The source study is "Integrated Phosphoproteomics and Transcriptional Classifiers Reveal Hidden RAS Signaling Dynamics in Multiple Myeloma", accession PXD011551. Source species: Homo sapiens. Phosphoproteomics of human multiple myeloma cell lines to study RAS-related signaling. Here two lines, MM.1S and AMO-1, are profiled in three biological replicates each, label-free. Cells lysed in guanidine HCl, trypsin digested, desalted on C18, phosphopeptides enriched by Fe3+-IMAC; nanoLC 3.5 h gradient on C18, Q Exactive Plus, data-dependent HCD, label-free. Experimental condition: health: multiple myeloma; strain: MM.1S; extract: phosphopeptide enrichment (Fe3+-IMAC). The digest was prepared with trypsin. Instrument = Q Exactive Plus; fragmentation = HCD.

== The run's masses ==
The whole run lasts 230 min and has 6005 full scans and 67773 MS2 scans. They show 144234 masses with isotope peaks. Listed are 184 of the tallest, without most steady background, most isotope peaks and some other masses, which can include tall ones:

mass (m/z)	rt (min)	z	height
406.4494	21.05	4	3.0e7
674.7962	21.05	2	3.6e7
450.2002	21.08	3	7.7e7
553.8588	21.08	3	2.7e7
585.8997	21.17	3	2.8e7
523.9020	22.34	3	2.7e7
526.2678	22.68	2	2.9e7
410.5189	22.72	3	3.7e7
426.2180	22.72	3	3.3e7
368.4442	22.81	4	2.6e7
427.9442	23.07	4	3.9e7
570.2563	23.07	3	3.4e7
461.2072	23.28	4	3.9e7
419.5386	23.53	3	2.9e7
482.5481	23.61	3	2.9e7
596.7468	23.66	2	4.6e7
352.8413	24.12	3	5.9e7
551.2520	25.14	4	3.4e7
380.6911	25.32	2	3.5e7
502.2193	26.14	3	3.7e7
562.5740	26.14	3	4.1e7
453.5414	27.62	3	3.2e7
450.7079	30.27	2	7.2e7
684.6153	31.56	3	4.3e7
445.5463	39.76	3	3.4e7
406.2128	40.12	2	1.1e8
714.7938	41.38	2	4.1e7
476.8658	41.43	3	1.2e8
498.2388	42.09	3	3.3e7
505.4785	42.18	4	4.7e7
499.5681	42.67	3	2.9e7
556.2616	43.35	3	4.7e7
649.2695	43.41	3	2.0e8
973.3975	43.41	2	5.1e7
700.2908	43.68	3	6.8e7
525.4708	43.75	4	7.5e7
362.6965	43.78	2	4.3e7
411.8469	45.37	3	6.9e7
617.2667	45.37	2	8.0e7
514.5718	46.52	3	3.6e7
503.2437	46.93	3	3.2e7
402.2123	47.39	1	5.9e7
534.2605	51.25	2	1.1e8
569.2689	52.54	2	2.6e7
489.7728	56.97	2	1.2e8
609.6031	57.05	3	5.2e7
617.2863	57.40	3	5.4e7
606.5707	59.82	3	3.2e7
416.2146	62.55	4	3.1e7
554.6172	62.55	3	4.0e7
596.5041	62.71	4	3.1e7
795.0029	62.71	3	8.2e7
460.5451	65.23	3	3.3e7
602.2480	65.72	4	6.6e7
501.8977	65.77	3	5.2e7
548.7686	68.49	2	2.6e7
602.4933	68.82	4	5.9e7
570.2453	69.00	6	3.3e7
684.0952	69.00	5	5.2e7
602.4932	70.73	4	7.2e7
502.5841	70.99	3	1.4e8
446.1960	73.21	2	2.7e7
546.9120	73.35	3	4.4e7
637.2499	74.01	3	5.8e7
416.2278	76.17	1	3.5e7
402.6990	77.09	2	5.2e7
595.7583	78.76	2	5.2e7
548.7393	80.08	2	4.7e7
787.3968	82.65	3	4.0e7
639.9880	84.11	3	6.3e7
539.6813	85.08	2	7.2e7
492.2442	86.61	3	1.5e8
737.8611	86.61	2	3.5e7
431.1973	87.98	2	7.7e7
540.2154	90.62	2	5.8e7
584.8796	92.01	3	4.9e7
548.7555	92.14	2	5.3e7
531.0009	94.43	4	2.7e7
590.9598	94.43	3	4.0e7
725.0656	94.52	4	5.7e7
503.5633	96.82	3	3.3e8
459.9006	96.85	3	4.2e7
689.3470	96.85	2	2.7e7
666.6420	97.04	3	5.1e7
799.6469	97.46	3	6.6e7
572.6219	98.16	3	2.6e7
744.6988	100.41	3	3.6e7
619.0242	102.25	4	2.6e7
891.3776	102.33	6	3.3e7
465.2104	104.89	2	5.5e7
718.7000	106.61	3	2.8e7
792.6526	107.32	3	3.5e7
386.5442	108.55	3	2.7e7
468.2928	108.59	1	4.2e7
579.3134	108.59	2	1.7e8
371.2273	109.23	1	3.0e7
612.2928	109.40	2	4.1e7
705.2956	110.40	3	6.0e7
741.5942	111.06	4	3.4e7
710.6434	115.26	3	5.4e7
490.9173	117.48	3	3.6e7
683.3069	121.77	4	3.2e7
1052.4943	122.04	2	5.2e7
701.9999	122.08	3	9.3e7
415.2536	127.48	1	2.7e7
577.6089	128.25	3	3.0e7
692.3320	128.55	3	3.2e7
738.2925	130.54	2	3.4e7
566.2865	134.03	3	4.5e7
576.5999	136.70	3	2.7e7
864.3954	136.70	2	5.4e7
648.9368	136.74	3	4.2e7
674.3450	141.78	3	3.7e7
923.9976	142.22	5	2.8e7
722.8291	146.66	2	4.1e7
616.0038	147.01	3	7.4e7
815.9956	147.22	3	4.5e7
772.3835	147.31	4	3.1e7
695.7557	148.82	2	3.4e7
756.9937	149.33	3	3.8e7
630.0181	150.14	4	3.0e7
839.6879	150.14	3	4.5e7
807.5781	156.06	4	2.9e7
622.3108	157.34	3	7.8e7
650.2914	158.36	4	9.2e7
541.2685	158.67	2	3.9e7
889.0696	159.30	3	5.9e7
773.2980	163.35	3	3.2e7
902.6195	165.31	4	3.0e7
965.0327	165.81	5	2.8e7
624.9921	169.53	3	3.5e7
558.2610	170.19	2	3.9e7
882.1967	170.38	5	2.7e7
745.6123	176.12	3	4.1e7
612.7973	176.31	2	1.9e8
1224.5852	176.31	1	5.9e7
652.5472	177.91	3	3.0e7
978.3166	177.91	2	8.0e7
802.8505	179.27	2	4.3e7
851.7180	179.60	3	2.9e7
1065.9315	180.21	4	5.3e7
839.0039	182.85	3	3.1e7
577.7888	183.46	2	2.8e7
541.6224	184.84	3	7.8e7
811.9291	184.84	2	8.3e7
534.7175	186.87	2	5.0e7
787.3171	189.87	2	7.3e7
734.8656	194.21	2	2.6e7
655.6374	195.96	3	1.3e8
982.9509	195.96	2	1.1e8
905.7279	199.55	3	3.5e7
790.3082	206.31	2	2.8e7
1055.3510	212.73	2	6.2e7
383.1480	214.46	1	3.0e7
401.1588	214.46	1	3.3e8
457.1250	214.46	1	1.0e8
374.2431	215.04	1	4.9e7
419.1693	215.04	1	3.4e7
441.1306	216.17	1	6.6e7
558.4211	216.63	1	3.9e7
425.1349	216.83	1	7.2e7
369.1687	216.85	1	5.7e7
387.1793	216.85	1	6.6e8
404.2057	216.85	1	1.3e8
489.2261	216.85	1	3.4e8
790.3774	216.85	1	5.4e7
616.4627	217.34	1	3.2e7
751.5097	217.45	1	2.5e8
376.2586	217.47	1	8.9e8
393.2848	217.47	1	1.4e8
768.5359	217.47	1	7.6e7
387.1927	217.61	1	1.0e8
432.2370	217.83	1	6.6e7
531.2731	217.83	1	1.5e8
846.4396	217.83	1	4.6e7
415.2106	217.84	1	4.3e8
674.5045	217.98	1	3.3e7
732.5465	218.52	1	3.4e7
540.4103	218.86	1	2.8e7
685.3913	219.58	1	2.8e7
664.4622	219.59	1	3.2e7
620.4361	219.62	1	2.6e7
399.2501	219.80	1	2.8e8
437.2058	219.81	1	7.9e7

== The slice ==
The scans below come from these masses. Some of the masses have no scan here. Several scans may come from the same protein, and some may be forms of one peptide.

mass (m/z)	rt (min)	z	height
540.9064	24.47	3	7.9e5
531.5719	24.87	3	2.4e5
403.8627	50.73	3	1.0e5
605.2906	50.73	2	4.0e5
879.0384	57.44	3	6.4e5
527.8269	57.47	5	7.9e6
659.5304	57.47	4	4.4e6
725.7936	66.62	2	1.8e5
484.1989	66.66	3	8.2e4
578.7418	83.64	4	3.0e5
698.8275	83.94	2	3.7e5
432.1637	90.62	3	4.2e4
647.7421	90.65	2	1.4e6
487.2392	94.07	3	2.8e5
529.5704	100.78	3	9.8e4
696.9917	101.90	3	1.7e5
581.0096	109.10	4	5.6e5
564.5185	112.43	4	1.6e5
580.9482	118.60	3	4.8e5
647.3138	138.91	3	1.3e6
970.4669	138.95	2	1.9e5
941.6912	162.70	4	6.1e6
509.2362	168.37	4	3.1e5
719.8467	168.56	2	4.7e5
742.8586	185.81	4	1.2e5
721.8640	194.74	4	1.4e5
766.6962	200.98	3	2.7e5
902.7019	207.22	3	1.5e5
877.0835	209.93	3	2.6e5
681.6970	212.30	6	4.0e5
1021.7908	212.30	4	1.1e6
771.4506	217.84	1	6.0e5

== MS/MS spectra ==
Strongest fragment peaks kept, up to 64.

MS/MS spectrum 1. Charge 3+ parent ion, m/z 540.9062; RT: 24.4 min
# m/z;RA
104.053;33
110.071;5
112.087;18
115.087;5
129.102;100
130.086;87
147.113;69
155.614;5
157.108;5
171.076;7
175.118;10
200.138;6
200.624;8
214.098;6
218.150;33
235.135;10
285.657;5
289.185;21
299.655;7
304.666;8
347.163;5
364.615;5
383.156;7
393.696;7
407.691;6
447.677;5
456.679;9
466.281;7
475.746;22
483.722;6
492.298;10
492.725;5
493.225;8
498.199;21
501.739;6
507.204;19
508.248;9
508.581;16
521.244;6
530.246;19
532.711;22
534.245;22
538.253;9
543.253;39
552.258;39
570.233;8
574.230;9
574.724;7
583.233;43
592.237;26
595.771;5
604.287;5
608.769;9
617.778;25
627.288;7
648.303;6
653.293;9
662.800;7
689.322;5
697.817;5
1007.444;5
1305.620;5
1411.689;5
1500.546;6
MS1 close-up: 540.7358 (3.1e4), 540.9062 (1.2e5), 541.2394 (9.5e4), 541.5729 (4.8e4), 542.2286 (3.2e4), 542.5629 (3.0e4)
Interpreted peaks: 147.113 y1, 218.150 y2, 289.185 y3, 200.624 b3++, 456.679 b7++, 507.204 b8++, 129.102 y1-H2O, 130.086 y1-NH3, 200.138 y2-H2O, 235.135 b4-H3PO4++, 299.655 b5-H3PO4++, 383.156 b6-H2O++, 407.691 b7-H3PO4++, 447.677 b7-H2O++, 498.199 b8-H2O++, 501.739 b9-H3PO4++, 552.258 b10-H3PO4++, 592.237 b10-H2O++, 617.778 b11-H3PO4++, 653.293 b12-H3PO4++, 508.248 p-H3PO4+++, 104.053 imm. M, 112.087 imm. R-NH3
Top hit: RSRS[Phospho]ESETSTMAAK
Posterior probability: 0.80
Next best: RS[Phospho]RSESETSTMAAK (0.15)
The peaks do not settle the modification site.

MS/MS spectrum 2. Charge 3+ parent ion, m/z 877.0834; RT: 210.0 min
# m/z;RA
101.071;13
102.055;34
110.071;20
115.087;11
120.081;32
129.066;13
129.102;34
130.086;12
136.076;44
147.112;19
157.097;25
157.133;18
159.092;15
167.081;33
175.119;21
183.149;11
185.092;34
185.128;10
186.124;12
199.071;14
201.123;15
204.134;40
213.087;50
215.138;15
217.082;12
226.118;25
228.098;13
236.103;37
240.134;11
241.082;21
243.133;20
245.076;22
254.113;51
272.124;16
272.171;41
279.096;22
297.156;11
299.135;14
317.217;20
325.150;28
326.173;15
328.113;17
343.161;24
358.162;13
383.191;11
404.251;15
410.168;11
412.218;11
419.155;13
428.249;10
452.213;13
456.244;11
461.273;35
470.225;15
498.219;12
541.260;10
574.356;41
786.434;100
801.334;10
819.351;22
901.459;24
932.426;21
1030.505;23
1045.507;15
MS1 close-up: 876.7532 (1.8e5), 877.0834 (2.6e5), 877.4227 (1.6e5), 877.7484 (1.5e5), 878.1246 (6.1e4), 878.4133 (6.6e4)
Interpreted peaks: 147.112 y1, 204.134 y2, 317.217 y3, 404.251 y4, 461.273 y5, 574.356 y6, 786.434 y8, 901.459 y9, 1030.505 y10, 279.096 b2, 129.102 y1-H2O, 130.086 y1-NH3, 186.124 y2-H2O, 819.351 b8-H3PO4, 932.426 b9-H3PO4, 1045.507 b10-H3PO4, 254.113 int(PSS-H2O), 272.124 int(PSS), 326.173 int(PDL), 328.113 int(DPD), 343.161 int(PSSA), 358.162 int(DLE), 383.191 int(PDLG), 456.244 int(PSSAI), 470.225 int(PDLGS), 102.055 imm. E, 136.076 imm. Y
Top hit: YDLES[Phospho]ASAILPSSAIEDPDLGSLGK with an M+1 precursor
Posterior probability: 0.55
Next best: YDLESAS[Phospho]AILPSSAIEDPDLGSLGK with an M+1 precursor (0.35); YDLESASAILPSS[Phospho]AIEDPDLGSLGK with an M+1 precursor (0.05)
The peaks do not settle the modification site.

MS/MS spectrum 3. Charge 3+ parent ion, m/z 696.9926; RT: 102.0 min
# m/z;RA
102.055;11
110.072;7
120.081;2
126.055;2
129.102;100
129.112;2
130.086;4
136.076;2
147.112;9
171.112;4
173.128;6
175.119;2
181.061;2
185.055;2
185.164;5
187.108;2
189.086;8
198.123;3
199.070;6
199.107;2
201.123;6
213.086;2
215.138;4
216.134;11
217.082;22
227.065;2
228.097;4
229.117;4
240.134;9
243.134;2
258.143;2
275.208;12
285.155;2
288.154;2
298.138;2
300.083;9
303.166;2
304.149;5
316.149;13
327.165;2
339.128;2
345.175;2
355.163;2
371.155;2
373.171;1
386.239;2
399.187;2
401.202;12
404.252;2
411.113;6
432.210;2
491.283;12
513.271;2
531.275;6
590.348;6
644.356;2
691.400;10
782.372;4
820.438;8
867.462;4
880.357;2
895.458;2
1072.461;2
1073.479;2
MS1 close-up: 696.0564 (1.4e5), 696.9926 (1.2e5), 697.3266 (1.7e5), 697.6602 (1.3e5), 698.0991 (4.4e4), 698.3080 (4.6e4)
Interpreted peaks: 147.112 y1, 275.208 y2, 404.252 y3, 491.283 y4, 590.348 y5, 691.400 y6, 820.438 y7, 216.134 b2, 303.166 b3, 432.210 b4, 531.275 b5, 644.356 b6, 129.102 y1-H2O, 130.086 y1-NH3, 386.239 y3-H2O, 198.123 b2-H2O, 199.107 b2-NH3, 285.155 b3-H2O, 513.271 b5-H2O, 1072.461 b10-H3PO4, 288.154 int(TVS), 298.138 int(SEV-H2O), 316.149 int(SEV), 327.165 int(KSE-H2O), 345.175 int(KSE), 102.055 imm. E
Top hit: SKSEVIEDS[Phospho]DVETVSEKK
Posterior probability: 0.99
Next best: none close

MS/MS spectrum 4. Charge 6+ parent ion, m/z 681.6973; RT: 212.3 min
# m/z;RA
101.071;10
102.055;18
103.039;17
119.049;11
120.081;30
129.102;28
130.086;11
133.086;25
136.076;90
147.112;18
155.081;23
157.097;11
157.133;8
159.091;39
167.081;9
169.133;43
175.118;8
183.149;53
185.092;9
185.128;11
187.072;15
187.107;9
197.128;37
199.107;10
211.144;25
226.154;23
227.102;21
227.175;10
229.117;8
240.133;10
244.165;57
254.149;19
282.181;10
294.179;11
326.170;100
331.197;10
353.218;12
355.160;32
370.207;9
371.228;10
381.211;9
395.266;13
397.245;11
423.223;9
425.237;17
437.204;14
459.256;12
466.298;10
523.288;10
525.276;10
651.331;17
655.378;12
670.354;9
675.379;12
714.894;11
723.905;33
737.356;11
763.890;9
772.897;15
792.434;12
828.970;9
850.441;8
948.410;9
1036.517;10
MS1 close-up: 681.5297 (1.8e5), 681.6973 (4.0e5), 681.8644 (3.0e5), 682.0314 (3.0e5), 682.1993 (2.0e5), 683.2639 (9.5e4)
Interpreted peaks: 147.112 y1, 244.165 y2, 331.197 y3, 459.256 y5, 655.378 y7, 772.897 y15++, 185.128 b2, 371.228 b4, 129.102 y1-H2O, 130.086 y1-NH3, 226.154 y2-H2O, 157.097 y3-H2O++, 370.207 y4-H2O, 675.379 y14-H3PO4++, 723.905 y15-H3PO4++, 763.890 y15-H2O++, 828.970 y17-H3PO4++, 254.149 b3-H2O, 353.218 b4-H2O, 466.298 b5-H2O, 157.133 a2, 326.170 int(EVP), 423.223 int(PVEP), 425.237 int(EVPV), 651.331 int(PVEPLD), 102.055 imm. E, 136.076 imm. Y
Top hit: LASVLLYSDYGIGEVPVEPLDVPLPSTIRPAS[Phospho]PVAGSPK with an M+1 precursor
Posterior probability: 0.65
Next best: LASVLLYSDYGIGEVPVEPLDVPLPS[Phospho]TIRPASPVAGSPK with an M+1 precursor (0.15); LASVLLYSDYGIGEVPVEPLDVPLPST[Phospho]IRPASPVAGSPK with an M+1 precursor (0.10)
The peaks do not settle the modification site.

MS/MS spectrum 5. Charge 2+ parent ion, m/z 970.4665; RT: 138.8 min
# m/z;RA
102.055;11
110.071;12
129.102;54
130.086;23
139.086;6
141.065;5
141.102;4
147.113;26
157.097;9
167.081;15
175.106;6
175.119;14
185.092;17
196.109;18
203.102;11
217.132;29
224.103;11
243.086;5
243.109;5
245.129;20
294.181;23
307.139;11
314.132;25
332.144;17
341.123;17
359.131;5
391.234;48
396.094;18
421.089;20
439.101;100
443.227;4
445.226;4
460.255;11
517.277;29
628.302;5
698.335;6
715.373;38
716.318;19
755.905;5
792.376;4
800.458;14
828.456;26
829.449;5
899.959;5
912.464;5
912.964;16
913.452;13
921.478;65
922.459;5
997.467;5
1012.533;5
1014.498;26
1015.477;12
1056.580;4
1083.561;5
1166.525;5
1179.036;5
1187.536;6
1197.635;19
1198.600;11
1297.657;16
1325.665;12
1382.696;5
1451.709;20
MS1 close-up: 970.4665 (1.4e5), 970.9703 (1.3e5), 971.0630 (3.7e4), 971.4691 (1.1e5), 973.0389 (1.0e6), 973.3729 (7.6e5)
Interpreted peaks: 147.113 y1, 294.181 y2, 391.234 y3, 203.102 b2, 332.144 b3, 445.226 b4, 715.373 b6, 828.456 b7, 1012.533 b9, 1083.561 b10, 1197.635 b11, 1325.665 b12, 1382.696 b13, 129.102 y1-H2O, 130.086 y1-NH3, 460.255 y4-H3PO4, 517.277 y5-H3PO4, 1014.498 y10-H3PO4, 755.905 y14-H3PO4++, 185.092 b2-H2O, 314.132 b3-H2O, 698.335 b6-NH3, 1451.709 b14-H3PO4, 175.106 a2, 800.458 a7, 921.478 p-H3PO4++, 217.132 int(PF-CO), 243.109 int(NQ), 245.129 int(PF), 102.055 imm. E
Top hit: TTEINRLPSANQGS[Phospho]PFK
Posterior probability: 0.99
Next best: none close

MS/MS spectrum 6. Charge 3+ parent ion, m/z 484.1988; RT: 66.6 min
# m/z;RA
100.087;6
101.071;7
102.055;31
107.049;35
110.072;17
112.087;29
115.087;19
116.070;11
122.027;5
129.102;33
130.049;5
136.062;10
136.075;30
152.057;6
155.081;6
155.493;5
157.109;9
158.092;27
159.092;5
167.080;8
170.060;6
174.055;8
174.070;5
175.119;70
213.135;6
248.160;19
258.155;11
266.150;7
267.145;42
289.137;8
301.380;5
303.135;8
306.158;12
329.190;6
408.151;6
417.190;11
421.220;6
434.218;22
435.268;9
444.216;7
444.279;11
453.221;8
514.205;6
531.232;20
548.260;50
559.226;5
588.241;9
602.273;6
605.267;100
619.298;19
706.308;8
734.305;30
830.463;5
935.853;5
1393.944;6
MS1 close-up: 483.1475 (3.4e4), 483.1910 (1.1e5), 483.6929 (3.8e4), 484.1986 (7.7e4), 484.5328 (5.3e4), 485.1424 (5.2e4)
Interpreted peaks: 175.119 y1, 306.158 y2, 434.218 y3, 548.260 y4, 619.298 y5, 258.155 b2, 421.220 b3, 157.109 y1-H2O, 158.092 y1-NH3, 417.190 y3-NH3, 531.232 y4-NH3, 602.273 y5-NH3, 605.267 b5-H3PO4, 303.135 b5-H3PO4++, 734.305 b6-H3PO4, 101.071 imm. Q, 102.055 imm. E, 112.087 imm. R-NH3, 136.075 imm. Y
Top hit: RTYS[Phospho]DEANQMR
Posterior probability: 0.99
Next best: none close

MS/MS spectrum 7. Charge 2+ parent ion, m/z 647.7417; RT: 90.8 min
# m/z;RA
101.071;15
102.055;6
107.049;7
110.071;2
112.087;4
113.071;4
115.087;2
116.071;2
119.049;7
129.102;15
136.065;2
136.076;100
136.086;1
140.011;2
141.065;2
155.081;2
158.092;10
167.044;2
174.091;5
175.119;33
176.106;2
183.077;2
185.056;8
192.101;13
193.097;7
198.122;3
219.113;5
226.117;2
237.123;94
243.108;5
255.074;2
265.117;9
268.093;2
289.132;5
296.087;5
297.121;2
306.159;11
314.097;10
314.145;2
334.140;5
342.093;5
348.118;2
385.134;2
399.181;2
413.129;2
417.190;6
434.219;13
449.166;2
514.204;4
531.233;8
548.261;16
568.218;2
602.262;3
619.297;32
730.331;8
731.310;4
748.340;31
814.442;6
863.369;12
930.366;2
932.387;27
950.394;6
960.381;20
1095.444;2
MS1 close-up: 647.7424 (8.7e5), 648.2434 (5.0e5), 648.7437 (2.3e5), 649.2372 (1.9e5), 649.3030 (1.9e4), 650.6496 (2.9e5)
Relative to scan 6, the neutral mass is about 156.11 Da lighter. The peaks in common include scan 6's y1, y2, y3, y4 and y5. Moved by the same mass: that scan's b3 to 265.117 (b2 here).
Interpreted peaks: 175.119 y1, 306.159 y2, 434.219 y3, 548.261 y4, 619.297 y5, 748.340 y6, 863.369 y7, 265.117 b2, 158.092 y1-NH3, 289.132 y2-NH3, 417.190 y3-NH3, 531.233 y4-NH3, 730.331 y6-H2O, 731.310 y6-NH3, 932.387 y8-H3PO4, 1095.444 y9-H3PO4, 334.140 b3-H3PO4, 449.166 b4-H3PO4, 237.123 a2, 243.108 int(NQ), 314.145 int(ANQ), 101.071 imm. Q, 102.055 imm. E, 112.087 imm. R-NH3, 136.076 imm. Y
Top hit: TYS[Phospho]DEANQMR
Posterior probability: 0.98
Next best: none close

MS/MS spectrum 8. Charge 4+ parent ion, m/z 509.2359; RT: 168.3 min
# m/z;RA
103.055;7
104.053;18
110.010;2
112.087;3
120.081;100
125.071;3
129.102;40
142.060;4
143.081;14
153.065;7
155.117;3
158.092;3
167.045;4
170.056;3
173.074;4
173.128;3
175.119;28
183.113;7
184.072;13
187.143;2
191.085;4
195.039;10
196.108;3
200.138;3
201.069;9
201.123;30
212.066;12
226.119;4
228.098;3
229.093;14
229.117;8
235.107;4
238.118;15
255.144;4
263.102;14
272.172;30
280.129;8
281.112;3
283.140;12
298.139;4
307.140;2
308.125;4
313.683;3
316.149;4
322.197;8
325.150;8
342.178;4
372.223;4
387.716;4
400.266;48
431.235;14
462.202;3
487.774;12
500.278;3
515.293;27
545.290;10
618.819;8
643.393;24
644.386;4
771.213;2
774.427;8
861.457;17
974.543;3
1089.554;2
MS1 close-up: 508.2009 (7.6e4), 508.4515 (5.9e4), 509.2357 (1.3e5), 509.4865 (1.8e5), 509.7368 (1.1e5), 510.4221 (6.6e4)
Interpreted peaks: 175.119 y1, 272.172 y2, 400.266 y3, 515.293 y4, 643.393 y5, 322.197 y5++, 774.427 y6, 387.716 y6++, 861.457 y7, 431.235 y7++, 974.543 y8, 487.774 y8++, 1089.554 y9, 545.290 y9++, 618.819 y10++, 229.093 b2, 342.178 b3, 158.092 y1-NH3, 255.144 y2-NH3, 313.683 y5-NH3++, 212.066 b2-NH3, 325.150 b3-NH3, 173.128 int(LS-CO), 183.113 int(LS-H2O), 201.123 int(LS), 229.117 int(DL), 235.107 int(FD-CO), 263.102 int(FD), 298.139 int(DLS-H2O), 316.149 int(DLS), 372.223 int(KDK), 462.202 int(SMKD), 104.053 imm. M, 112.087 imm. R-NH3, 120.081 imm. F
Top hit: NNLSAS[Phospho]MFDLSMKDKPR
Posterior probability: 0.50
Next best: NNLS[Phospho]ASMFDLSMKDKPR (0.45)
The peaks do not settle the modification site.

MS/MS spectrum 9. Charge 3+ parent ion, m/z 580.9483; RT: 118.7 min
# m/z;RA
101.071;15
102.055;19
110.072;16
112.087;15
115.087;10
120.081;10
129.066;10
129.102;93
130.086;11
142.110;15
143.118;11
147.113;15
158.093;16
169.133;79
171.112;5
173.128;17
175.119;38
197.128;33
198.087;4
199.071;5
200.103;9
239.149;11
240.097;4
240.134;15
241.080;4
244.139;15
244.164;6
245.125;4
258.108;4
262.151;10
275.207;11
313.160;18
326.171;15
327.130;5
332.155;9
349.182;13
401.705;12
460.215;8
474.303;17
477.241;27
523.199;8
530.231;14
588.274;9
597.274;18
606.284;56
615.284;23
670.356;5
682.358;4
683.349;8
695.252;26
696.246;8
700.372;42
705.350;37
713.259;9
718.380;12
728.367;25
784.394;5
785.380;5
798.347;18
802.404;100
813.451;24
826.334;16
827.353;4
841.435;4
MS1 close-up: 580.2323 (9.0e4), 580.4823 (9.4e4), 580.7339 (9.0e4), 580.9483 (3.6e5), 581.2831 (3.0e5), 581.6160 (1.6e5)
Interpreted peaks: 175.119 y1, 262.151 y2, 349.182 y3, 477.241 y4, 606.284 y5, 705.350 y6, 802.404 y7, 401.705 y7++, 244.139 b2, 713.259 b7, 158.093 y1-NH3, 245.125 y2-NH3, 332.155 y3-NH3, 460.215 y4-NH3, 588.274 y5-H2O, 784.394 y7-H2O, 785.380 y7-NH3, 313.160 b3-H3PO4, 615.284 b7-H3PO4, 695.252 b7-H2O, 728.367 b8-H3PO4, 143.118 int(GL-CO), 169.133 int(PV-CO), 171.112 int(GL), 197.128 int(PV), 240.097 int(EQ-H2O), 258.108 int(EQ), 326.171 int(PVE), 101.071 imm. Q, 102.055 imm. E, 112.087 imm. R-NH3
Top hit: RSS[Phospho]GTSGLLPVEQSSR
Posterior probability: 0.50
Next best: RSSGT[Phospho]SGLLPVEQSSR (0.25); RS[Phospho]SGTSGLLPVEQSSR (0.15); RSSGTS[Phospho]GLLPVEQSSR (0.05)
The peaks do not settle the modification site.

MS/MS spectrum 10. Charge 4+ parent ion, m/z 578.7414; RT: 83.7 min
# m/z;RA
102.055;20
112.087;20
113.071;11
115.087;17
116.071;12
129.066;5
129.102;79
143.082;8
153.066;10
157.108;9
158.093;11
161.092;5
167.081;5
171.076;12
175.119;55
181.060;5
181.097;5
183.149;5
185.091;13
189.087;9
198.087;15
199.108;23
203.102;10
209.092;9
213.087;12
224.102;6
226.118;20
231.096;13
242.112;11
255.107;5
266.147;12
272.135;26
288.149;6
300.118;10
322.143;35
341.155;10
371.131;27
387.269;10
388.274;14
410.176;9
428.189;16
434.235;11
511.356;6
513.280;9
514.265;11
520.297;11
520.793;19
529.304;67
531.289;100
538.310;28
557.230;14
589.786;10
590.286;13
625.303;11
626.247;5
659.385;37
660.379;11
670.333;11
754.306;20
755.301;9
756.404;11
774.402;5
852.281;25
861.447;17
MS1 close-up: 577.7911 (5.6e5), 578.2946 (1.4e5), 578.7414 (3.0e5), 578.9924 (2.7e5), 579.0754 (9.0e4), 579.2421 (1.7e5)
Interpreted peaks: 175.119 y1, 434.235 y4, 531.289 y5, 266.147 y5++, 659.385 y6, 774.402 y7, 861.447 y8, 589.786 y11++, 625.303 y12++, 272.135 b2, 157.108 y1-H2O, 158.093 y1-NH3, 513.280 y5-H2O, 514.265 y5-NH3, 756.404 y7-H2O, 255.107 b2-NH3, 341.155 b3-H3PO4, 428.189 b4-H3PO4, 557.230 b5-H3PO4, 852.281 b7-H3PO4, 102.055 imm. E, 112.087 imm. R-NH3, 590.286 y11++ isotope
Top hit: RDS[Phospho]SES[Phospho]QLASTESDKPTTGR
Posterior probability: 0.70
Next best: RDSS[Phospho]ES[Phospho]QLASTESDKPTTGR (0.30)
The peaks do not settle the modification site.

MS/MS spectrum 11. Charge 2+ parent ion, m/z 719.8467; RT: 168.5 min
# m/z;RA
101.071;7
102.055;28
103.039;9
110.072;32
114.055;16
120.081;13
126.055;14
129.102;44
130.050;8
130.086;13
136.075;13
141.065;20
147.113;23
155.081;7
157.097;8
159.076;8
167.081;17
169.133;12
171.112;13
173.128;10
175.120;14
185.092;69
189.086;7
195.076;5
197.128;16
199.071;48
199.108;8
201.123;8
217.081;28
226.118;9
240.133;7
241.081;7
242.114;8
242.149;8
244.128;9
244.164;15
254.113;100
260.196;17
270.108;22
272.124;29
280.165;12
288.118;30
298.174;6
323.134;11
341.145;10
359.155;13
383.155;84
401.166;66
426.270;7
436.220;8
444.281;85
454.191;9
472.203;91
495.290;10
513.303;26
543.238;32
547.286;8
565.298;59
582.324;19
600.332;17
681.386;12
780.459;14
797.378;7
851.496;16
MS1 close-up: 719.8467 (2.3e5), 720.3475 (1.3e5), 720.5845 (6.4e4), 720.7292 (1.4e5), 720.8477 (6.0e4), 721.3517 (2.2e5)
Interpreted peaks: 147.113 y1, 260.196 y2, 444.281 y4, 797.378 y7, 114.055 b1, 185.092 b2, 272.124 b3, 401.166 b4, 472.203 b5, 543.238 b6, 129.102 y1-H2O, 130.086 y1-NH3, 426.270 y4-H2O, 513.303 y5-H3PO4, 600.332 y6-H3PO4, 167.081 b2-H2O, 254.113 b3-H2O, 383.155 b4-H2O, 454.191 b5-H2O, 157.097 a2, 244.128 a3, 141.065 int(AS-H2O), 159.076 int(AS), 171.112 int(AV), 173.128 int(SL-CO), 189.086 int(SE-CO), 199.071 int(SE-H2O), 201.123 int(SL), 217.081 int(SE), 242.149 int(AAV), 270.108 int(ASE-H2O), 280.165 int(PSL-H2O), 288.118 int(ASE), 298.174 int(PSL), 359.155 int(ASEA), 102.055 imm. E
Top hit: [Acetyl]-AASEAAVVSS[Phospho]PSLK
Posterior probability: 0.90
Next best: [Acetyl]-AASEAAVVS[Phospho]SPSLK (0.05)
The peaks do not settle the modification site.

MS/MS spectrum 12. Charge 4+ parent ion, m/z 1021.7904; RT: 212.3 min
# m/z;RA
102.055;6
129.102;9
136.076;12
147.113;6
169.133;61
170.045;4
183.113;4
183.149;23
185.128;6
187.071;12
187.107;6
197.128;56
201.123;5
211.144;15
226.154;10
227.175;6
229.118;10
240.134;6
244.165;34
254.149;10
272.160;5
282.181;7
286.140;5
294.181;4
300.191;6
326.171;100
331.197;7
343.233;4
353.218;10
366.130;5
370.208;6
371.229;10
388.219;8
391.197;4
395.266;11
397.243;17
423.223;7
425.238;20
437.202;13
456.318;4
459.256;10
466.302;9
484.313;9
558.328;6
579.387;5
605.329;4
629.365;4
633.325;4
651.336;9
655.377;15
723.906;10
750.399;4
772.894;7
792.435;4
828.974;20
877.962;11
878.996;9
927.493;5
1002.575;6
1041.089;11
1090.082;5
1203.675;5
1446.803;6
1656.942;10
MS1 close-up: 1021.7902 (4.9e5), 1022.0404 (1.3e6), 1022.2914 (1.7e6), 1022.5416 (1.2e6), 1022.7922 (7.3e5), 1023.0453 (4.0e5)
Interpreted peaks: 147.113 y1, 244.165 y2, 331.197 y3, 388.219 y4, 459.256 y5, 558.328 y6, 655.377 y7, 772.894 y15++, 877.962 y17++, 927.493 y18++, 1090.082 y21++, 185.128 b2, 272.160 b3, 371.229 b4, 484.313 b5, 129.102 y1-H2O, 226.154 y2-H2O, 370.208 y4-H2O, 1446.803 y15-H3PO4, 723.906 y15-H3PO4++, 1656.942 y17-H3PO4, 828.974 y17-H3PO4++, 1041.089 y21-H3PO4++, 1203.675 y24-H3PO4++, 254.149 b3-H2O, 353.218 b4-H2O, 466.302 b5-H2O, 579.387 b6-H2O, 343.233 a4, 456.318 a5, 282.181 int(SVL-H2O), 286.140 int(GEV), 300.191 int(SVL), 326.171 int(EVP), 366.130 int(YSD), 391.197 int(YGIG), 423.223 int(PVEP), 425.238 int(EVPV), 651.336 int(PVEPLD), 102.055 imm. E, 136.076 imm. Y
Top hit: LASVLLYSDYGIGEVPVEPLDVPLPSTIRPAS[Phospho]PVAGSPK
Posterior probability: 0.75
Next best: LASVLLYSDYGIGEVPVEPLDVPLPS[Phospho]TIRPASPVAGSPK (0.10); LASVLLYSDYGIGEVPVEPLDVPLPST[Phospho]IRPASPVAGSPK (0.05)
The peaks do not settle the modification site.

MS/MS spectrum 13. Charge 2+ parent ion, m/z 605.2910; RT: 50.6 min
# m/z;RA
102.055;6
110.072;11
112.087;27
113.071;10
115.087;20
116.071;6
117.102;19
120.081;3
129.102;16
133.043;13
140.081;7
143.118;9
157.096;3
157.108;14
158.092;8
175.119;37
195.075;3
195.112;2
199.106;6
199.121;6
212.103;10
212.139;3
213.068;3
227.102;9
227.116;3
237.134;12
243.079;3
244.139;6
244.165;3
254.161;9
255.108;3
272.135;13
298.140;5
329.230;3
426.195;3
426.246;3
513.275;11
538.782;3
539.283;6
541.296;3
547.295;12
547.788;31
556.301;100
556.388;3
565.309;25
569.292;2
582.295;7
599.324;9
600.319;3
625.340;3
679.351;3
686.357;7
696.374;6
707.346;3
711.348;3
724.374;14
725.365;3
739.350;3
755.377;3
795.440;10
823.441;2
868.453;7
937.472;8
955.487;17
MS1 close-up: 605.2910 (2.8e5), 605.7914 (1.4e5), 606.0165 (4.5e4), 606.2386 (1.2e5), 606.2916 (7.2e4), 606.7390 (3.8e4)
Interpreted peaks: 175.119 y1, 599.324 y5, 686.357 y6, 244.139 b2, 157.108 y1-H2O, 158.092 y1-NH3, 272.135 y2-NH3, 582.295 y5-NH3, 755.377 y7-H3PO4, 868.453 y8-H3PO4, 955.487 y9-H3PO4, 227.116 b2-NH3, 426.246 b4-H3PO4, 513.275 b5-H3PO4, 724.374 b7-H3PO4, 823.441 b8-H3PO4, 937.472 b9-H3PO4, 329.230 a3, 556.301 p-H3PO4++, 212.103 int(PN), 112.087 imm. R-NH3
Top hit: RSIS[Phospho]SPNVNR
Posterior probability: 0.90
Next best: RSISS[Phospho]PNVNR (0.10)
The peaks do not settle the modification site.

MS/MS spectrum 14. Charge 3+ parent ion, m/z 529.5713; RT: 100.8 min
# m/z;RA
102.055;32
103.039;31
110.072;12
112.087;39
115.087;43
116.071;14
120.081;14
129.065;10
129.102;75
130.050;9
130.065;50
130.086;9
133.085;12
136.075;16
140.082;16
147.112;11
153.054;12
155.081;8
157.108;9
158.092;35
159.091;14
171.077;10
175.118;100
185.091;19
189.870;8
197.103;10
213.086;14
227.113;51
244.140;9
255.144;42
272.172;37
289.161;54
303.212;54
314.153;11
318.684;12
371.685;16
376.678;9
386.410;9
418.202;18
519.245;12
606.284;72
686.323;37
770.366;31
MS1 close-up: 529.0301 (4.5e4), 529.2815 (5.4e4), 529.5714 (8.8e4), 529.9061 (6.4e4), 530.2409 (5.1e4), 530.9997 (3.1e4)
Interpreted peaks: 175.118 y1, 289.161 y3, 418.202 y4, 519.245 y5, 606.284 y6, 185.091 b2, 157.108 y1-H2O, 158.092 y1-NH3, 770.366 b7-H3PO4, 102.055 imm. E, 112.087 imm. R-NH3, 159.091 imm. W
Top hit: SPSRSS[Phospho]WLSTEGGR
Posterior probability: 0.40
Next best: SPSRS[Phospho]SWLSTEGGR (0.25); SPS[Phospho]RSSWLSTEGGR (0.20); S[Phospho]PSRSSWLSTEGGR (0.15)
The peaks do not settle the modification site.

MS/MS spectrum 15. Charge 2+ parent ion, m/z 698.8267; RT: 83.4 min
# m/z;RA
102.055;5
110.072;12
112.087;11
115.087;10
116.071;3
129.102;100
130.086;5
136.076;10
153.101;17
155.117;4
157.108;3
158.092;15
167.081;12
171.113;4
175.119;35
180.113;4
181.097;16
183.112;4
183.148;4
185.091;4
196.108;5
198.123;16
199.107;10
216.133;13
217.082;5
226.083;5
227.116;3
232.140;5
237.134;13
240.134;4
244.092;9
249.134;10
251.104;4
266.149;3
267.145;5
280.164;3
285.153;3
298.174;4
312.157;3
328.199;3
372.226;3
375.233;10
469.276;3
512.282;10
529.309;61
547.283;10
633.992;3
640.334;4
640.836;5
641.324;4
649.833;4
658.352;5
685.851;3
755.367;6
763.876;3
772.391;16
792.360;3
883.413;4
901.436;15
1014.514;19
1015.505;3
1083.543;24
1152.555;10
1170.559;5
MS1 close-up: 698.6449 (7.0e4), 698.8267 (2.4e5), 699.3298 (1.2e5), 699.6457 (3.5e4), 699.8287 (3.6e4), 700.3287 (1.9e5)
Interpreted peaks: 175.119 y1, 232.140 y2, 529.309 y5, 658.352 y6, 772.391 y7, 901.436 y8, 1014.514 y9, 216.133 b2, 157.108 y1-H2O, 158.092 y1-NH3, 328.199 y3-NH3, 512.282 y5-NH3, 640.334 y6-H2O, 755.367 y7-NH3, 1083.543 y10-H3PO4, 198.123 b2-H2O, 199.107 b2-NH3, 285.153 b3-H3PO4, 641.324 b6-H3PO4, 649.833 p-H3PO4++, 167.081 int(PS-H2O), 171.113 int(LG), 185.091 int(PS), 226.083 int(EN-H2O), 244.092 int(EN), 280.164 int(PSL-H2O), 298.174 int(PSL), 102.055 imm. E, 112.087 imm. R-NH3
Top hit: KSS[Phospho]LENEPSLGR
Posterior probability: 0.98
Next best: none close

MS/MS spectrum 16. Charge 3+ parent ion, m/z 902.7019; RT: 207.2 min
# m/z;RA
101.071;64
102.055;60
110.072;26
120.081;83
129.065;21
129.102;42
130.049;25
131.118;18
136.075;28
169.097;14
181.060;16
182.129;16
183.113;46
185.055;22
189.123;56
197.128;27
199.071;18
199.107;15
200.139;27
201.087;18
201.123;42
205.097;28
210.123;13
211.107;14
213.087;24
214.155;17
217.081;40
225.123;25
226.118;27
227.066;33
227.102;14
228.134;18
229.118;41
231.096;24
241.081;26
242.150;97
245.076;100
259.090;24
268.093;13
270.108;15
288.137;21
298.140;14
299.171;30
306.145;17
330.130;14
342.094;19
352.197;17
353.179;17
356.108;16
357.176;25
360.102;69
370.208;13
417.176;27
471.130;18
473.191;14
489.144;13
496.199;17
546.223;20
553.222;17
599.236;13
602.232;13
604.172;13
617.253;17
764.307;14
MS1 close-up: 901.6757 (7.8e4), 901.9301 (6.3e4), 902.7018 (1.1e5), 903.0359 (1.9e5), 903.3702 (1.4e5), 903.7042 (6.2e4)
Interpreted peaks: 189.123 y2, 205.097 b2, 306.145 b3, 764.307 b7, 299.171 y3-H2O, 288.137 b3-H2O, 417.176 b4-H2O, 546.223 b5-H2O, 617.253 b6-H2O, 101.071 imm. Q, 102.055 imm. E, 120.081 imm. F
Top hit: FGTEEAEDGTS[Phospho]DLDEDEDLQIQVA
Posterior probability: 0.35
Next best: FGTEEAEDGT[Phospho]SDLDEDEDLQIQVA (0.20); other (0.45)
The peaks do not settle the modification site.

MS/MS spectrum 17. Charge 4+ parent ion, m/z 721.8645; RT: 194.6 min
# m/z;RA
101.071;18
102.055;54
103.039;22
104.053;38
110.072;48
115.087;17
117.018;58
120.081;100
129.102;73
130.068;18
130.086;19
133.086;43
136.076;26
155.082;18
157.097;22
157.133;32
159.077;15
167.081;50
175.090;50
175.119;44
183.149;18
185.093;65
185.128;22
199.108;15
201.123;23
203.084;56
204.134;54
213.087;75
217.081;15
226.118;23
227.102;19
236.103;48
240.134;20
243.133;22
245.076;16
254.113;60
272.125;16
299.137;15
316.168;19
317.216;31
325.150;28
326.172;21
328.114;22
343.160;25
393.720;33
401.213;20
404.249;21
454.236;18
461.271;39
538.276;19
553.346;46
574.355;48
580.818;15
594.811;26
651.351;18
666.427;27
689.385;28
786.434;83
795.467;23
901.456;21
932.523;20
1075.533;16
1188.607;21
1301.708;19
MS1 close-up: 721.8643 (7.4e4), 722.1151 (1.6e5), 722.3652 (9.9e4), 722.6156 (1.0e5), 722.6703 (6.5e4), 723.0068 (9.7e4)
Interpreted peaks: 204.134 y2, 317.216 y3, 404.249 y4, 461.271 y5, 574.355 y6, 689.385 y7, 786.434 y8, 393.720 y8++, 901.456 y9, 129.102 b2++, 130.086 y1-NH3, 1075.533 b10-H3PO4, 538.276 b10-H3PO4++, 594.811 b11-H3PO4++, 1301.708 b12-H3PO4, 651.351 b12-H3PO4++, 254.113 int(PSS-H2O), 272.125 int(PSS), 326.172 int(PDL), 328.114 int(DPD), 343.160 int(PSSA), 102.055 imm. E, 136.076 imm. Y
Top hit: KKYDLES[Phospho]ASAILPSSAIEDPDLGSLGK
Posterior probability: 0.50
Next best: KKYDLESAS[Phospho]AILPSSAIEDPDLGSLGK (0.35)
The peaks do not settle the modification site.

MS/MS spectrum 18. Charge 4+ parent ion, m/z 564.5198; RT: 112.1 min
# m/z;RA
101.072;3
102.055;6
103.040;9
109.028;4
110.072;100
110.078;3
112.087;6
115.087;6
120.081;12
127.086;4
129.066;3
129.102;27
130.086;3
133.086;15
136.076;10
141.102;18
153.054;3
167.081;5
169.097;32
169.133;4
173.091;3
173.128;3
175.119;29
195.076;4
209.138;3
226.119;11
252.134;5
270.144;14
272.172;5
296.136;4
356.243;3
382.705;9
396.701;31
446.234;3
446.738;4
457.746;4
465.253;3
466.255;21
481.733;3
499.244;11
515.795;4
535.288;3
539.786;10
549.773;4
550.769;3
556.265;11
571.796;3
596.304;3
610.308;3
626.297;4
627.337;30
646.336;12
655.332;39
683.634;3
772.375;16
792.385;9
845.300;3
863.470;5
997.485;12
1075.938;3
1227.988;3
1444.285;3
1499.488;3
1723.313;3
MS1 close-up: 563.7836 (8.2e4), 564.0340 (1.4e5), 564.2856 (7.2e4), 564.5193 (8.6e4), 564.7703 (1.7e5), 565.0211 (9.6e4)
Interpreted peaks: 175.119 y1, 646.336 y5, 499.244 b5, 556.265 b6, 655.332 b7, 792.385 b8, 396.701 b8++, 446.234 b9++, 772.375 y7-H3PO4, 997.485 y9-H3PO4, 549.773 y10-H3PO4++, 571.796 b12-H2O++, 627.337 a7, 141.102 int(PA-CO), 169.097 int(PA), 173.091 int(AT), 226.119 int(PQ), 252.134 int(PAT-H2O), 270.144 int(PAT), 101.072 imm. Q, 110.072 imm. H, 112.087 imm. R-NH3
Top hit: RGPGMGVHVPATPQGS[Phospho]PMKDR
Posterior probability: 0.95
Next best: none close

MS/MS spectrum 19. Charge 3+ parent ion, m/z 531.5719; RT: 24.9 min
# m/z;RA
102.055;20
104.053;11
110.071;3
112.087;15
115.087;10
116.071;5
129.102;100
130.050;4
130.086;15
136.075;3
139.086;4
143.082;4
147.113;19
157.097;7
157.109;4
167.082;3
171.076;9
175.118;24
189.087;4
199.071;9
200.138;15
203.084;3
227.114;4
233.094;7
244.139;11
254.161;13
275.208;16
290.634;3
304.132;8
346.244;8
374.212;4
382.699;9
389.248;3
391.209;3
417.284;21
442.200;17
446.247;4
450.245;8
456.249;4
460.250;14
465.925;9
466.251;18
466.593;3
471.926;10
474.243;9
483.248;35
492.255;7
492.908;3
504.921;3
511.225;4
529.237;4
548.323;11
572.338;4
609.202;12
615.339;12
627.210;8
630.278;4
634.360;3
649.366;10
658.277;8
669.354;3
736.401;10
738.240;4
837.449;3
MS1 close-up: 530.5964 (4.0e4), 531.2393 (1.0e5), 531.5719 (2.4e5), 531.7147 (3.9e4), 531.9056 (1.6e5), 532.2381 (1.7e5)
Interpreted peaks: 147.113 y1, 275.208 y2, 346.244 y3, 417.284 y4, 548.323 y5, 649.366 y6, 736.401 y7, 837.449 y8, 244.139 b2, 627.210 b5, 129.102 y1-H2O, 130.086 y1-NH3, 227.114 b2-NH3, 442.200 b4-H3PO4, 529.237 b5-H3PO4, 609.202 b5-H2O, 658.277 b6-H3PO4, 738.240 b6-H2O, 304.132 int(TMA), 102.055 imm. E, 104.053 imm. M, 112.087 imm. R-NH3
Top hit: SRS[Phospho]ESETSTMAAKK
Posterior probability: 0.90
Next best: none close

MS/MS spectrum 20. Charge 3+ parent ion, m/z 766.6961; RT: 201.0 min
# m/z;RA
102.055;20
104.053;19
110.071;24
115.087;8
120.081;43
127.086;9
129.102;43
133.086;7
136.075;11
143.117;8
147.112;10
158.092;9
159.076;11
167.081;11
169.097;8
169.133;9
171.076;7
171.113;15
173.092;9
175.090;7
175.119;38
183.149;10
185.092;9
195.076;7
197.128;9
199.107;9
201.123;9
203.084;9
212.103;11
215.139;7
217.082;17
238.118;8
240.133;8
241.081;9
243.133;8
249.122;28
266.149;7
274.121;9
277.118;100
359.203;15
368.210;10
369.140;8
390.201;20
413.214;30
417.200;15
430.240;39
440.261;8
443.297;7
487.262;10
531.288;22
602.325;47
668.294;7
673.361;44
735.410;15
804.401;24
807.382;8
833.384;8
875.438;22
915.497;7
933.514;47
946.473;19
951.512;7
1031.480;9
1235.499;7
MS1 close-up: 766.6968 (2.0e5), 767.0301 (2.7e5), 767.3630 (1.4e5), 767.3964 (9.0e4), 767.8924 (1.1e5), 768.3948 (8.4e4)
Interpreted peaks: 175.119 y1, 430.240 y4, 531.288 y5, 266.149 y5++, 602.325 y6, 673.361 y7, 804.401 y8, 875.438 y9, 946.473 y10, 217.082 b2, 158.092 y1-NH3, 413.214 y4-NH3, 274.121 int(AAM), 102.055 imm. E, 104.053 imm. M
Top hit: TDTS[Phospho]PVLETAGTVAAMAATPSAR
Posterior probability: 0.60
Next best: TDT[Phospho]SPVLETAGTVAAMAATPSAR (0.10); TDTSPVLETAGT[Phospho]VAAMAATPSAR (0.10); TDTSPVLET[Phospho]AGTVAAMAATPSAR (0.05)
The peaks do not settle the modification site.

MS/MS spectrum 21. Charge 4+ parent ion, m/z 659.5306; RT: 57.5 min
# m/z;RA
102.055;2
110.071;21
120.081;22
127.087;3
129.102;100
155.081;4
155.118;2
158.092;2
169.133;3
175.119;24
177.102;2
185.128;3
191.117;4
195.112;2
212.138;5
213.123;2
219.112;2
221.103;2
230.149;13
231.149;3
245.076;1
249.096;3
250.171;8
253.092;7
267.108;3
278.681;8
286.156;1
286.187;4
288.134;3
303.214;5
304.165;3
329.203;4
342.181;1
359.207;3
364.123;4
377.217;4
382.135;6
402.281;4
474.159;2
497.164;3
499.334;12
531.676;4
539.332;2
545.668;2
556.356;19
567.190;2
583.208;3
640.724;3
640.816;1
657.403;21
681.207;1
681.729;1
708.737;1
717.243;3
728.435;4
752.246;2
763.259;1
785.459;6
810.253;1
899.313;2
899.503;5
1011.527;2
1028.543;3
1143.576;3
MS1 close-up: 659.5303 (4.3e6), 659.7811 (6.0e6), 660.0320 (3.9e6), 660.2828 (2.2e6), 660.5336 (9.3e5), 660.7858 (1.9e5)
Interpreted peaks: 175.119 y1, 303.214 y2, 402.281 y3, 499.334 y4, 250.171 y4++, 556.356 y5, 278.681 y5++, 657.403 y6, 329.203 y6++, 728.435 y7, 785.459 y8, 899.503 y9, 1028.543 y10, 1143.576 y11, 640.816 y12++, 230.149 b2, 377.217 b3, 158.092 y1-NH3, 286.187 y2-NH3, 539.332 y5-NH3, 1011.527 y10-NH3, 212.138 b2-H2O, 213.123 b2-NH3, 359.207 b3-H2O, 127.087 int(GP-CO), 155.081 int(GP), 191.117 int(FA-CO), 219.112 int(FA), 245.076 int(DE), 249.096 int(EH-H2O), 253.092 int(HD), 267.108 int(EH), 364.123 int(DEH-H2O), 382.135 int(DEH), 497.164 int(DDEH), 102.055 imm. E, 110.071 imm. H, 120.081 imm. F
Top hit: TKFAS[Phospho]DDEHDEHDENGATGPVKR
Posterior probability: 0.98
Next best: none close

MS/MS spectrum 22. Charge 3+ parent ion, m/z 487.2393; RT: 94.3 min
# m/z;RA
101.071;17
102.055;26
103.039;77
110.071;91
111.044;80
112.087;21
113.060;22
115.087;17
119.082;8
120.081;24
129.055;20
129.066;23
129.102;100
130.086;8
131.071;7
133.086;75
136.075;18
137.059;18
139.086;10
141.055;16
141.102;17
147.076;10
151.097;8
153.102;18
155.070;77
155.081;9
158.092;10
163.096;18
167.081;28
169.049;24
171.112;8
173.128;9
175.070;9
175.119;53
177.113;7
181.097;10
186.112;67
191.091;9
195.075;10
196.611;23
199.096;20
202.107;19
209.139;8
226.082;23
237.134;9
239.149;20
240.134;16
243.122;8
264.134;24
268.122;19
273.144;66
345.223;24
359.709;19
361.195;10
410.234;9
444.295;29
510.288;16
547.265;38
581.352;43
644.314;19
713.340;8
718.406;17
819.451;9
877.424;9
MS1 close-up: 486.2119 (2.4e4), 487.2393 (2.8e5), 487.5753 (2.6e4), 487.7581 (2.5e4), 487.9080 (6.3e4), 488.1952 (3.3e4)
Interpreted peaks: 175.119 y1, 345.223 y3, 444.295 y4, 581.352 y5, 718.406 y6, 359.709 y6++, 819.451 y7, 410.234 y7++, 510.288 y9++, 175.070 b2, 158.092 y1-NH3, 644.314 b7-H3PO4, 147.076 a2, 110.071 imm. H, 112.087 imm. R-NH3
Top hit: SSS[Phospho]VSLTHHVGLR
Posterior probability: 0.85
Next best: S[Phospho]SSVSLTHHVGLR (0.05); SS[Phospho]SVSLTHHVGLR (0.05)
The peaks do not settle the modification site.

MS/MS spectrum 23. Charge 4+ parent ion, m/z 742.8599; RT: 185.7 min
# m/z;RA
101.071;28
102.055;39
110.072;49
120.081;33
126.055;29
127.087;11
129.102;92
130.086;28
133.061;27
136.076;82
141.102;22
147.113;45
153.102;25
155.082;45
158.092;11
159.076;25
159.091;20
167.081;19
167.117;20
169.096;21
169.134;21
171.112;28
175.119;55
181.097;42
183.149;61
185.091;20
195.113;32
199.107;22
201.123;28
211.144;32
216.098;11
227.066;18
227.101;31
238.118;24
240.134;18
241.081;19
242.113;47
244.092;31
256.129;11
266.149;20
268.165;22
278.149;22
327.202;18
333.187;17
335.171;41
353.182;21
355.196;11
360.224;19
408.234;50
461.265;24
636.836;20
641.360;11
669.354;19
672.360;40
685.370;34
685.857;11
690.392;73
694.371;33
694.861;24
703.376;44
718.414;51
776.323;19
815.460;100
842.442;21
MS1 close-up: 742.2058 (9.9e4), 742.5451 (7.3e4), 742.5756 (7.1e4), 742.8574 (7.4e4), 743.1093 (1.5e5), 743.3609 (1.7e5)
Interpreted peaks: 147.113 y1, 360.224 y3, 461.265 y4, 718.414 y7, 815.460 y8, 408.234 y8++, 244.092 b2, 776.323 b7, 129.102 y1-H2O, 130.086 y1-NH3, 227.066 b2-NH3, 216.098 a2, 238.118 int(PAS-H2O), 242.113 int(PGS), 256.129 int(PAS), 266.149 int(PPA), 268.165 int(LPG), 353.182 int(PPAS), 355.196 int(SLPG), 101.071 imm. Q, 120.081 imm. F
Top hit: DQGFRGDGGS[Phospho]TTGLSATPPASLPGSLTNVK
Posterior probability: 0.25
Next best: DQGFRGDGGSTTGLSAT[Phospho]PPASLPGSLTNVK (0.10); DQGFRGDGGST[Phospho]TGLSATPPASLPGSLTNVK (0.10); DQGFRGDGGSTT[Phospho]GLSATPPASLPGSLTNVK (0.10); other (0.45)
The peaks do not settle the modification site.

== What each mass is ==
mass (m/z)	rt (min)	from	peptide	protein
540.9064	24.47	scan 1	RSRS[Phospho]ESETSTMAAK (site uncertain)	ARK2N
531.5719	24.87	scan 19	SRS[Phospho]ESETSTMAAKK	ARK2N
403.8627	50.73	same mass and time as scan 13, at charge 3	RSIS[Phospho]SPNVNR (site uncertain)	KIF13B
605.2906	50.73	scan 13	RSIS[Phospho]SPNVNR (site uncertain)	KIF13B
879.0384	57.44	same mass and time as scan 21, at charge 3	TKFAS[Phospho]DDEHDEHDENGATGPVKR	SSB
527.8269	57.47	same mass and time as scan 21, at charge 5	TKFAS[Phospho]DDEHDEHDENGATGPVKR	SSB
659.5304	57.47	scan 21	TKFAS[Phospho]DDEHDEHDENGATGPVKR	SSB
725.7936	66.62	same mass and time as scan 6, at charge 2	RTYS[Phospho]DEANQMR	RAB11FIP5
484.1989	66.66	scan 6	RTYS[Phospho]DEANQMR	RAB11FIP5
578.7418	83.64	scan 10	RDS[Phospho]SES[Phospho]QLASTESDKPTTGR (site uncertain)	ARK2N
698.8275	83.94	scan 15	KSS[Phospho]LENEPSLGR	ESCO2
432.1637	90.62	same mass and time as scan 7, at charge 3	TYS[Phospho]DEANQMR	RAB11FIP5
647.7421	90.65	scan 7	TYS[Phospho]DEANQMR	RAB11FIP5
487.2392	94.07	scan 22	SSS[Phospho]VSLTHHVGLR (site uncertain)	PDE3B
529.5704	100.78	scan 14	SPSRSS[Phospho]WLSTEGGR (site uncertain)	RAB11FIP5
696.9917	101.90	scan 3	SKSEVIEDS[Phospho]DVETVSEKK	ESCO2
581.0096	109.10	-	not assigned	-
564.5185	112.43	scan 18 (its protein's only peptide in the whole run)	RGPGMGVHVPATPQGS[Phospho]PMKDR	TBCEL (rests on one peptide)
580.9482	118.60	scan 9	RSS[Phospho]GTSGLLPVEQSSR (site uncertain)	PDE3B
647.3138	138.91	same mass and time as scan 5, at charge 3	TTEINRLPSANQGS[Phospho]PFK	ESCO2
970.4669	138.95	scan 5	TTEINRLPSANQGS[Phospho]PFK	ESCO2
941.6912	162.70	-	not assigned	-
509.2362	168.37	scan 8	NNLSAS[Phospho]MFDLSMKDKPR (site uncertain)	RAB11FIP5
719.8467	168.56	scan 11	[Acetyl]-AASEAAVVSS[Phospho]PSLK (site uncertain)	TRUB1
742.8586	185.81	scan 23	DQGFRGDGGS[Phospho]TTGLSATPPASLPGSLTNVK (only a guess)	BRAF, if the peptide is right
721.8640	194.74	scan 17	KKYDLES[Phospho]ASAILPSSAIEDPDLGSLGK (site uncertain)	RAB11FIP5
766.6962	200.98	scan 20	TDTS[Phospho]PVLETAGTVAAMAATPSAR (site uncertain)	TRUB1
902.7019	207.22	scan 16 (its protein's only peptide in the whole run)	FGTEEAEDGTS[Phospho]DLDEDEDLQIQVA (only a guess)	CCDC102A, if the peptide is right (rests on one peptide)
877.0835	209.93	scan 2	YDLES[Phospho]ASAILPSSAIEDPDLGSLGK with an M+1 precursor (site uncertain)	RAB11FIP5
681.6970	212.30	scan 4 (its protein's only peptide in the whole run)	LASVLLYSDYGIGEVPVEPLDVPLPSTIRPAS[Phospho]PVAGSPK with an M+1 precursor (site uncertain)	COASY (rests on one peptide)
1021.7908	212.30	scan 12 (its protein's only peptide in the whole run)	LASVLLYSDYGIGEVPVEPLDVPLPSTIRPAS[Phospho]PVAGSPK (site uncertain)	COASY (rests on one peptide)
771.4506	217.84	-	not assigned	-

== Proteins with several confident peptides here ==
- Scans 1, 10 and 19: 3 peptides of Protein ARK2N (ARK2N, Q96B23). These scans cover residues 64-83 and 142-156 of its 404 residues.
- Scans 2, 6, 7, 8, 14 and 17: 6 peptides of Rab11 family-interacting protein 5 (RAB11FIP5, Q9BXF6). These scans cover residues 171-187, 201-227, 278-291 and 304-314 of its 653 residues.
- Scans 3, 5 and 15: 3 peptides of N-acetyltransferase ESCO2 (ESCO2, Q56NI9). These scans cover residues 62-78, 221-232 and 236-253 of its 601 residues.
- Scans 9 and 22: 2 peptides of cGMP-inhibited 3',5'-cyclic phosphodiesterase 3B (PDE3B, Q13370). These scans cover residues 440-455 and 493-505 of its 1112 residues.
- Scans 11 and 20: 2 peptides of Pseudouridylate synthase TRUB1 (TRUB1, Q8WWH5). These scans cover residues 2-38 of its 349 residues.